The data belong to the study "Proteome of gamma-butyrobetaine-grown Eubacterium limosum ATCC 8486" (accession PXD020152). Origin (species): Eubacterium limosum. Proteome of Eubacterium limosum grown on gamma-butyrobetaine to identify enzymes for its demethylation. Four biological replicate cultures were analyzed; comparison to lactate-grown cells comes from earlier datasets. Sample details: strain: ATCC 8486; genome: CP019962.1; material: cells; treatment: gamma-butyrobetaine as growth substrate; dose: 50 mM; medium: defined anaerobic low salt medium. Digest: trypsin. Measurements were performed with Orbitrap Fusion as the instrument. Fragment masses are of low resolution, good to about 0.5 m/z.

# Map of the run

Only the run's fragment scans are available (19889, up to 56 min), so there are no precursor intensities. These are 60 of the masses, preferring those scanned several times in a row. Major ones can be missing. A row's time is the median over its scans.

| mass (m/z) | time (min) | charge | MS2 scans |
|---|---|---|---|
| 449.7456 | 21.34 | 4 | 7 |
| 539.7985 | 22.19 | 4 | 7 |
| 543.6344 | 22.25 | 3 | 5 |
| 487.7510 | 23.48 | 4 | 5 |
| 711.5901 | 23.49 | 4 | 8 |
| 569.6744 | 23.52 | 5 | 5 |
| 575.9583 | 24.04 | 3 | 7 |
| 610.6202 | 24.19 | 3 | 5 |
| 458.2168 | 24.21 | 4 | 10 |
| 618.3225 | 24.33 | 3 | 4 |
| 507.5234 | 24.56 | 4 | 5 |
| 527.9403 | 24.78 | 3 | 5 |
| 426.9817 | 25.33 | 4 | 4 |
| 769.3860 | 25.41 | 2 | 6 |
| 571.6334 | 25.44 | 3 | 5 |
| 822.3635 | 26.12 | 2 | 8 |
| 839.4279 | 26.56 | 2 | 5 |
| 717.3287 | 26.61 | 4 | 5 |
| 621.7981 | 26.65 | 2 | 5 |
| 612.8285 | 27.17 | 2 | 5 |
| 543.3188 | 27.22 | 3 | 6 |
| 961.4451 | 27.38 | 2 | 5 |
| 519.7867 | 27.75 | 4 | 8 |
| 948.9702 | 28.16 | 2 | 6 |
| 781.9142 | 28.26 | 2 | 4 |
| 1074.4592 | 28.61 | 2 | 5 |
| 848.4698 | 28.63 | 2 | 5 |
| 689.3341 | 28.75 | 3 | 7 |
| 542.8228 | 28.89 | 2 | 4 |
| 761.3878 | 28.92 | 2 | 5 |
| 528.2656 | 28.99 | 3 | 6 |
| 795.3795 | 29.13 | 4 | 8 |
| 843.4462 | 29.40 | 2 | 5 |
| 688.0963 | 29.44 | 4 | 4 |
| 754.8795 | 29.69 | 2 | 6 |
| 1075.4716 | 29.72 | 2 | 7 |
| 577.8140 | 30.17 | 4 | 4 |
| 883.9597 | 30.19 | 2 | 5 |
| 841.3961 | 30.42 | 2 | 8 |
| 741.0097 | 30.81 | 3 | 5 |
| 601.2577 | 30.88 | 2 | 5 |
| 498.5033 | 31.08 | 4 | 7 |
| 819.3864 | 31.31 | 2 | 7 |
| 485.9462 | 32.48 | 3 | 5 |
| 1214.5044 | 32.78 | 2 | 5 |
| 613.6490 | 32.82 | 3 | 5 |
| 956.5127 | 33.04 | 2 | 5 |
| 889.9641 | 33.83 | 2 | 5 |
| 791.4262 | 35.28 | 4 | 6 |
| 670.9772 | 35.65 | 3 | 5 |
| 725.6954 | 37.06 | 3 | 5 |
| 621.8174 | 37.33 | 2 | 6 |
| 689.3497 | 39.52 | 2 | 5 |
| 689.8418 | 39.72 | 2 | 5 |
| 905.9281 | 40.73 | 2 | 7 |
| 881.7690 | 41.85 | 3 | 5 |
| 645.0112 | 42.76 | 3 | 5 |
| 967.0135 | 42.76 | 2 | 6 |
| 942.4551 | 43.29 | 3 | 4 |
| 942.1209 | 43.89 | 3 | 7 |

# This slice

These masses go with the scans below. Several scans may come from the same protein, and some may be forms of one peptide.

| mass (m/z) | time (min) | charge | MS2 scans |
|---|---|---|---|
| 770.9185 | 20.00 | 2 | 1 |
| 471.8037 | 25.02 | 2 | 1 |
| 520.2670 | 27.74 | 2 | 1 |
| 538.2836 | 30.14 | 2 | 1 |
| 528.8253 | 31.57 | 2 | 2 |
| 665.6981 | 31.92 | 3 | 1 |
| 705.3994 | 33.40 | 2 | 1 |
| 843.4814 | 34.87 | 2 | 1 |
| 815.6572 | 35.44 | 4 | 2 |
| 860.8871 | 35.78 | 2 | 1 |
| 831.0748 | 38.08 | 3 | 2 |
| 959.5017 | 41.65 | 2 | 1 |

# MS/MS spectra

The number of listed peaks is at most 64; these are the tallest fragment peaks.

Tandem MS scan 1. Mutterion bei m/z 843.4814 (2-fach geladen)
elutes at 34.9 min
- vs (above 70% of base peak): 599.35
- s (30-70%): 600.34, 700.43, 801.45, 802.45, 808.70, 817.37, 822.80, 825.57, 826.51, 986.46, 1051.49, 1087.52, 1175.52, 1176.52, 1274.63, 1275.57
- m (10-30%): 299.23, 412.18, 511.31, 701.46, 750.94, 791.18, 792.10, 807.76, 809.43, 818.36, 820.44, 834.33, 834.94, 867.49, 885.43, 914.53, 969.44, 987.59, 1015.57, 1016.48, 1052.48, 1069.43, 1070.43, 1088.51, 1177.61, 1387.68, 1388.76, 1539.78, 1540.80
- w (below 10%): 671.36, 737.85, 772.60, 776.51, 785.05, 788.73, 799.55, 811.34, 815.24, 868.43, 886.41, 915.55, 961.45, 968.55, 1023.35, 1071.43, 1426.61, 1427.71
Hits: {"NALLVC[+57.0215]TITTPELLK": 0.99}
From: Putative pyruvate, phosphate dikinase regulatory protein (yqfL, A0A6N3G5Z9)
Assignments: 599.35 y5; 700.43 y6; 801.45 y7; 914.53 y8; 1015.57 y9; 1175.52 y10; 1274.63 y11; 1387.68 y12; 750.94 y13++; 299.23 b3; 412.18 b4; 511.31 b5; 671.36 b6; 885.43 b8; 986.46 b9; 1087.52 b10; 1426.61 b13; 1539.78 b14; 867.49 b8-H2O; 968.55 b9-H2O; 969.44 b9-NH3; 1069.43 b10-H2O; 834.33 prec-H2O++; 600.34 y5 13C; 701.46 y6 13C; 802.45 y7 13C; 886.41 b8 13C; 915.55 y8 13C; 987.59 b9 13C; 1016.48 y9 13C; 1070.43 b10-H2O 13C; 1088.51 b10 13C; 1176.52 y10 13C; 1275.57 y11 13C; 1427.71 b13 13C; 1540.80 b14 13C

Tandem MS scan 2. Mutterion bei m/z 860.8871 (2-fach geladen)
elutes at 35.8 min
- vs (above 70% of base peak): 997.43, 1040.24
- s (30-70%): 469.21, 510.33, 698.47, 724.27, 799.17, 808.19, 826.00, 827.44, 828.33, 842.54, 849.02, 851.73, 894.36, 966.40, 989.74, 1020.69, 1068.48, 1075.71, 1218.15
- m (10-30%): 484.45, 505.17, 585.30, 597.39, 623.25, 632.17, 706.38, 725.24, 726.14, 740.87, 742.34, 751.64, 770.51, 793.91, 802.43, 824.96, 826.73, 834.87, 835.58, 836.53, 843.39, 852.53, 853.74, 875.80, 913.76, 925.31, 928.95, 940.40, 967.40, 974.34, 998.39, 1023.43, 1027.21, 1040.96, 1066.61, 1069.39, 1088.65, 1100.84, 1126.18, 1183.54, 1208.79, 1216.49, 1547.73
Hits: {"TC[+57.0215]EDFAGLETQFFR": 0.99}
From: Aminotransferase (B2M23_11600, A0AAC9W3Q6)
Assignments: 469.21 y3; 597.39 y4; 698.47 y5; 827.44 y6; 940.40 y7; 997.43 y8; 1068.48 y9; 724.27 b6; 894.36 b8; 1023.43 b9; 851.73 prec-H2O++; 725.24 b6 13C; 998.39 y8 13C; 1069.39 y9 13C

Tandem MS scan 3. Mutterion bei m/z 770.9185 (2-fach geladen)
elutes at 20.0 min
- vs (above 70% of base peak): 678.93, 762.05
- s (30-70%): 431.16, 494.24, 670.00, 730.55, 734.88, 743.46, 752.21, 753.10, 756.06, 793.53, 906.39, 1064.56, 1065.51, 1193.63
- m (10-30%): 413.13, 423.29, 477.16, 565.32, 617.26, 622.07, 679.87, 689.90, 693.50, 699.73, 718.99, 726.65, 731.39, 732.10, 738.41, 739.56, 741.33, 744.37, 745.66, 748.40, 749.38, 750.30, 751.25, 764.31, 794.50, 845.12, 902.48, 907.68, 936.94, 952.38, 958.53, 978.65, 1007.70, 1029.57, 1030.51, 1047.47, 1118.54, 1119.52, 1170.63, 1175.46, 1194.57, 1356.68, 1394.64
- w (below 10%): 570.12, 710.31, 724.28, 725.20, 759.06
Hits: {"ALYEGTLDLAAYLK": 0.50, "ALYEGTIDLAAYLK": 0.50}
From: 1-(5-phosphoribosyl)-5-[(5-phosphoribosylamino)methylideneamino] imidazole-4-carboxamide isomerase (hisA, A0ABT5US75)
Assignments (first sequence): 423.29 y3; 494.24 y4; 565.32 y5; 793.53 y7; 906.39 y8; 1007.70 y9; 1064.56 y10; 1193.63 y11; 1356.68 y12; 678.93 y12++; 477.16 b4; 748.40 b7; 1047.47 b10; 1118.54 b11; 1394.64 b13; 617.26 b6-H2O; 958.53 b9-H2O; 1029.57 b10-H2O; 762.05 prec-H2O++; 749.38 b7 13C; 794.50 y7 13C; 1030.51 b10-H2O 13C; 1119.52 b11 13C; 1194.57 y11 13C

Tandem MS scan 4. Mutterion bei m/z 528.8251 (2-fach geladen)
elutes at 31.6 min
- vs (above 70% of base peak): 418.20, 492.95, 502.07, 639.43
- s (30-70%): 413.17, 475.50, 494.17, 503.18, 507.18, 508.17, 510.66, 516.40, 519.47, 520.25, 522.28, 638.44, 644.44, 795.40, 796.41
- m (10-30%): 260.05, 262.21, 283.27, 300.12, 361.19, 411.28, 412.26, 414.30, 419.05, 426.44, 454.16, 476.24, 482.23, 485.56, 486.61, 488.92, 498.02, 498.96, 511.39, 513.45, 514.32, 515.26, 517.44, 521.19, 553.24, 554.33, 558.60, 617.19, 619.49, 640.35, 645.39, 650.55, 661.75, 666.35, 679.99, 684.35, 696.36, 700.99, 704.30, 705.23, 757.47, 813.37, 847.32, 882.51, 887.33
Hits: {"ADIILLGVSR": 0.99}
From: Putative pyruvate, phosphate dikinase regulatory protein (yqfL, A0A6N3G5Z9)
Assignments: 262.21 y2; 361.19 y3; 418.20 y4; 644.44 y6; 757.47 y7; 300.12 b3; 413.17 b4; 639.43 b6; 696.36 b7; 795.40 b8; 882.51 b9; 514.32 y5-NH3; 519.47 prec-H2O++; 419.05 y4 13C; 640.35 b6 13C; 645.39 y6 13C

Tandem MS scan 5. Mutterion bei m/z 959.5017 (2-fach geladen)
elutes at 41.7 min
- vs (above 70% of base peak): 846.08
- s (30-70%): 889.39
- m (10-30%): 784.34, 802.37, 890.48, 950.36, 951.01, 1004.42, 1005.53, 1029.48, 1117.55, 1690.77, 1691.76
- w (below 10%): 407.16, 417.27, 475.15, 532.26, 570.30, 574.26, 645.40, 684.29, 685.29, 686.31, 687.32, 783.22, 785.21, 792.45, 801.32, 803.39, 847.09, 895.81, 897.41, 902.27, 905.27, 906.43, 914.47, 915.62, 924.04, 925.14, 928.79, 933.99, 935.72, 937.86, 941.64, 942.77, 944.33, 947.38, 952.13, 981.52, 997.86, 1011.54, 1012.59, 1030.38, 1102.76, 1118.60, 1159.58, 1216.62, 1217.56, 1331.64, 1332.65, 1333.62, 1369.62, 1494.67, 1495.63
Hits: {"QVPVYDVLDPFLDELR": 0.99}
From: Putative pyruvate, phosphate dikinase regulatory protein (yqfL, A0A6N3G5Z9)
Assignments: 417.27 y3; 532.26 y4; 645.40 y5; 792.45 y6; 889.39 y7; 1004.42 y8; 1117.55 y9; 1216.62 y10; 1331.64 y11; 1494.67 y12; 1690.77 y14; 846.08 y14++; 801.32 b7; 914.47 b8; 1029.48 b9; 407.16 b4-NH3; 570.30 b5-NH3; 684.29 b6-H2O; 685.29 b6-NH3; 784.34 b7-NH3; 897.41 b8-NH3; 1011.54 b9-H2O; 1369.62 b12-NH3; 950.36 prec-H2O++; 686.31 b6-NH3 13C; 785.21 b7-NH3 13C; 890.48 y7 13C; 915.62 b8 13C; 1005.53 y8 13C; 1030.38 b9 13C; 1118.60 y9 13C; 1217.56 y10 13C; 1332.65 y11 13C; 1495.63 y12 13C; 1691.76 y14 13C

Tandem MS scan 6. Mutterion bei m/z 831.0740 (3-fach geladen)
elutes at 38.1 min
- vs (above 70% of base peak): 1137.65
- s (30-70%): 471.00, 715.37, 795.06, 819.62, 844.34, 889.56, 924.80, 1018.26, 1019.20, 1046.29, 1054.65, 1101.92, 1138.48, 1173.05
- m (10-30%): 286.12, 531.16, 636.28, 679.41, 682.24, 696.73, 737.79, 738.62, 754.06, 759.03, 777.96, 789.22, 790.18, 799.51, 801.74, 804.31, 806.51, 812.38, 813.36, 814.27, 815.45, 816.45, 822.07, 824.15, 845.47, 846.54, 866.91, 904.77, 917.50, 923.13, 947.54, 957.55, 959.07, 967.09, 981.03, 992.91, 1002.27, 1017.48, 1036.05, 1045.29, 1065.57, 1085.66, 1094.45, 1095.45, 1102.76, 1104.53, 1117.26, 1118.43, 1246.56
Hits: {"DGIVC[+57.0215]TEGWVESSNIEALELAAK": 0.90}
From: 1-(5-phosphoribosyl)-5-[(5-phosphoribosylamino)methylideneamino] imidazole-4-carboxamide isomerase (hisA, A0ABT5US75)
Assignments: 531.16 y5; 715.37 y7; 844.34 y8; 957.55 y9; 737.79 y14++; 286.12 b3; 1018.26 b9; 1117.26 b10; 1246.56 b11; 824.15 b15++; 924.80 b17++; 981.03 b18++; 1101.92 b20++; 1137.65 b21++; 1173.05 b22++; 815.45 b15-H2O++; 845.47 y8 13C; 1118.43 b10 13C

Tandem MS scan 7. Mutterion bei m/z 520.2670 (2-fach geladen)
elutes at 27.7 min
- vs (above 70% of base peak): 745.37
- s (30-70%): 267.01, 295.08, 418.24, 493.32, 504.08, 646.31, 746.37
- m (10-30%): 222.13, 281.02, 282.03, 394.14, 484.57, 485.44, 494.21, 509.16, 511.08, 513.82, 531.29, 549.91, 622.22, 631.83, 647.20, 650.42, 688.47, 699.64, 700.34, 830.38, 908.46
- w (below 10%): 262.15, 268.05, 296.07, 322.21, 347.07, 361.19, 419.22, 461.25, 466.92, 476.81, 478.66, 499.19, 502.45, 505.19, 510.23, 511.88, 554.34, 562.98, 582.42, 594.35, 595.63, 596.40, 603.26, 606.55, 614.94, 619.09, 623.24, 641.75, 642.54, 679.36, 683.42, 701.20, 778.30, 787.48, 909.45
Hits: {"MYVDIGVSR": 0.99}
From: 1-(5-phosphoribosyl)-5-[(5-phosphoribosylamino)methylideneamino] imidazole-4-carboxamide isomerase (hisA, A0ABT5US75)
Assignments: 262.15 y2; 361.19 y3; 418.24 y4; 531.29 y5; 646.31 y6; 745.37 y7; 908.46 y8; 295.08 b2; 394.14 b3; 509.16 b4; 622.22 b5; 679.36 b6; 778.30 b7; 267.01 a2; 594.35 a5; 511.08 prec-H2O++; 419.22 y4 13C; 623.24 b5 13C; 647.20 y6 13C; 746.37 y7 13C; 909.45 y8 13C

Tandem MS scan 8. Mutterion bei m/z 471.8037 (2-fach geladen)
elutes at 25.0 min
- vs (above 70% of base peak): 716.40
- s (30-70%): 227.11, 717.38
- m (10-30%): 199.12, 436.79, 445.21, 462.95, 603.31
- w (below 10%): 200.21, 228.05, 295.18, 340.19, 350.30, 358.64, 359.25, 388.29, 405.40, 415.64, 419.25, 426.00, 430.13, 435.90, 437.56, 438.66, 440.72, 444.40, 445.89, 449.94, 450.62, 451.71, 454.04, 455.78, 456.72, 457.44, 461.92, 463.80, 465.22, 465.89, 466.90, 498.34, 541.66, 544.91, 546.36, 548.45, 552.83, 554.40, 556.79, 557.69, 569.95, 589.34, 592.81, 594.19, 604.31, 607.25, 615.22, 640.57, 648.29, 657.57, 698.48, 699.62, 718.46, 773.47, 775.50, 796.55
Hits: {"IIIGTQAVK": 0.99}
From: 1-(5-phosphoribosyl)-5-[(5-phosphoribosylamino)methylideneamino] imidazole-4-carboxamide isomerase (hisA, A0ABT5US75)
Assignments: 445.21 y4; 603.31 y6; 716.40 y7; 358.64 y7++; 227.11 b2; 340.19 b3; 796.55 b8; 698.48 y7-H2O; 199.12 a2; 462.95 prec-H2O++; 604.31 y6 13C; 699.62 y7-H2O 13C; 717.38 y7 13C

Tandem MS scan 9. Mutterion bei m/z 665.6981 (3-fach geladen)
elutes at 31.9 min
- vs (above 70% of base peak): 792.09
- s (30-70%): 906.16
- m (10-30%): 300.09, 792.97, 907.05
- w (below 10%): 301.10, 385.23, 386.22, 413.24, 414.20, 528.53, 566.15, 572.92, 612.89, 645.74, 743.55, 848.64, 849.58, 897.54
Hits: {"ALDIPVELGGGIRDEEIAK": 0.90}
From: 1-(5-phosphoribosyl)-5-[(5-phosphoribosylamino)methylideneamino] imidazole-4-carboxamide isomerase (hisA, A0ABT5US75)
Assignments: 792.09 y15++; 848.64 y16++; 906.16 y17++; 300.09 b3; 413.24 b4; 385.23 a4; 414.20 b4 13C

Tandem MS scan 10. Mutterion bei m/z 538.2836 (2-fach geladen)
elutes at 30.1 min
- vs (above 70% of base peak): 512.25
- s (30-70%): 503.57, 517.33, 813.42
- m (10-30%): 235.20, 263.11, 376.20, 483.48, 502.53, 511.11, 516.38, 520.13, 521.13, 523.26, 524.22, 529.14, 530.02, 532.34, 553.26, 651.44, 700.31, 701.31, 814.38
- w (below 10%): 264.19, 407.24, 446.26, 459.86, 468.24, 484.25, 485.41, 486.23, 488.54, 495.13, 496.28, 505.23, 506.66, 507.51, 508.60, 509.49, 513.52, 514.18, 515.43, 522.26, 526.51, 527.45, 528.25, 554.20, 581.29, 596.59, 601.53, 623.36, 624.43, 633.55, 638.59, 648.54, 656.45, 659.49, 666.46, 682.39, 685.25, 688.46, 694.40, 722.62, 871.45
Hits: {"VYLFGSYAR": 0.99}
From: Nucleotidyltransferase family protein (B2M23_05100, A0AAC9QSW5)
Assignments: 553.26 y5; 700.31 y6; 813.42 y7; 407.24 y7++; 263.11 b2; 376.20 b3; 523.26 b4; 682.39 y6-H2O; 505.23 b4-H2O; 235.20 a2; 529.14 prec-H2O++; 554.20 y5 13C; 701.31 y6 13C; 814.38 y7 13C

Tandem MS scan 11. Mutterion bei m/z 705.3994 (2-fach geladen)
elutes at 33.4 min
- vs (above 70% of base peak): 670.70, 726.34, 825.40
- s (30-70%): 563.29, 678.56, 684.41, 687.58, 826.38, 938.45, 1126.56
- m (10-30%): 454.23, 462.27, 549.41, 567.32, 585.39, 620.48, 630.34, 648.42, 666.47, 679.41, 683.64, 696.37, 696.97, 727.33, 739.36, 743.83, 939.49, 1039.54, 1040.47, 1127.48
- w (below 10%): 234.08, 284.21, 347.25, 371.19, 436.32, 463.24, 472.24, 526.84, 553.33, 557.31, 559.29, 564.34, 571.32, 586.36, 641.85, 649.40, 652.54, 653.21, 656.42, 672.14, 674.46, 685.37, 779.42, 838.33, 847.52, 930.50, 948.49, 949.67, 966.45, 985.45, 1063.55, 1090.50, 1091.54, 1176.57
Hits: {"LGLSTLVYTDISK": 0.99}
From: 1-(5-phosphoribosyl)-5-[(5-phosphoribosylamino)methylideneamino] imidazole-4-carboxamide isomerase (hisA, A0ABT5US75)
Assignments: 234.08 y2; 347.25 y3; 462.27 y4; 563.29 y5; 726.34 y6; 825.40 y7; 938.45 y8; 1039.54 y9; 1126.56 y10; 620.48 y11++; 284.21 b3; 371.19 b4; 472.24 b5; 585.39 b6; 684.41 b7; 847.52 b8; 948.49 b9; 1063.55 b10; 1176.57 b11; 454.23 b5-H2O; 567.32 b6-H2O; 666.47 b7-H2O; 930.50 b9-H2O; 557.31 a6; 656.42 a7; 696.37 prec-H2O++; 463.24 y4 13C; 564.34 y5 13C; 586.36 b6 13C; 685.37 b7 13C; 727.33 y6 13C; 826.38 y7 13C; 939.49 y8 13C; 949.67 b9 13C; 1040.47 y9 13C; 1127.48 y10 13C

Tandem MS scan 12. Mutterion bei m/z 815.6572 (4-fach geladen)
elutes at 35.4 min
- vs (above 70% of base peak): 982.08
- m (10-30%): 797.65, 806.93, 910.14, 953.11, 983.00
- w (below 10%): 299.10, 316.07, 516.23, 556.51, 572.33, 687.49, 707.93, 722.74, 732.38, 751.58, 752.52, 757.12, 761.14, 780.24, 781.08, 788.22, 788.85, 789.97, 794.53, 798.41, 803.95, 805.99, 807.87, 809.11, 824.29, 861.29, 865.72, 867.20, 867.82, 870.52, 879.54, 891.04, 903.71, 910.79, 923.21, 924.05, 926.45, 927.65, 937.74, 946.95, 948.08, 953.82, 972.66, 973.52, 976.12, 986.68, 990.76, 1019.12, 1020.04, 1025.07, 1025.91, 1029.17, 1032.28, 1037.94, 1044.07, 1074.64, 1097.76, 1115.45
Hits: {"WESEGAEYLHLVDLDGAFDGKPQNLEVVK selected as M+1": 0.99}
From: 1-(5-phosphoribosyl)-5-[(5-phosphoribosylamino)methylideneamino] imidazole-4-carboxamide isomerase (hisA, A0ABT5US75)
Assignments: 926.45 y8; 556.51 y10++; 687.49 y12++; 751.58 y14++; 865.72 y16++; 923.21 y17++; 972.66 y18++; 1029.17 y19++; 1097.76 y20++; 910.14 y25+++; 953.11 y26+++; 982.08 y27+++; 316.07 b2

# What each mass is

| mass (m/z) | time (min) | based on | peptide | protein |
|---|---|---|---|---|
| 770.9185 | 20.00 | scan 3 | ALYEGTLDLAAYLK (I or L uncertain) | hisA |
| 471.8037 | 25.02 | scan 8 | IIIGTQAVK | hisA |
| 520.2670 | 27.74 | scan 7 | MYVDIGVSR | hisA |
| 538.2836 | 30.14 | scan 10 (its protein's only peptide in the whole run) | VYLFGSYAR | Nucleotidyltransferase family protein (A0AAC9QSW5) (rests on one peptide) |
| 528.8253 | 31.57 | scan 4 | ADIILLGVSR | yqfL |
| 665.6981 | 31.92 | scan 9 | ALDIPVELGGGIRDEEIAK | hisA |
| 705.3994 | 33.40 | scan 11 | LGLSTLVYTDISK | hisA |
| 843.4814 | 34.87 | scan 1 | NALLVC[+57.0215]TITTPELLK | yqfL |
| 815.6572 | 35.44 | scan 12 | WESEGAEYLHLVDLDGAFDGKPQNLEVVK selected as M+1 | hisA |
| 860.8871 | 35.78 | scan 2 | TC[+57.0215]EDFAGLETQFFR | Aminotransferase (A0AAC9W3Q6) |
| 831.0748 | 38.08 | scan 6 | DGIVC[+57.0215]TEGWVESSNIEALELAAK | hisA |
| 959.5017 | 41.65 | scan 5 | QVPVYDVLDPFLDELR | yqfL |

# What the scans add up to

- Scans 1, 4 and 5: 3 peptides of Putative pyruvate, phosphate dikinase regulatory protein (yqfL, A0A6N3G5Z9). These scans cover residues 64-78, 88-103 and 149-158 of its 273 residues.
- Scans 3, 6, 7, 8, 9, 11 and 12: 7 peptides of 1-(5-phosphoribosyl)-5-[(5-phosphoribosylamino)methylideneamino] imidazole-4-carboxamide isomerase (hisA, A0ABT5US75). These scans cover residues 39-67, 72-108, 132-154, 158-170 and 221-234 of its 237 residues.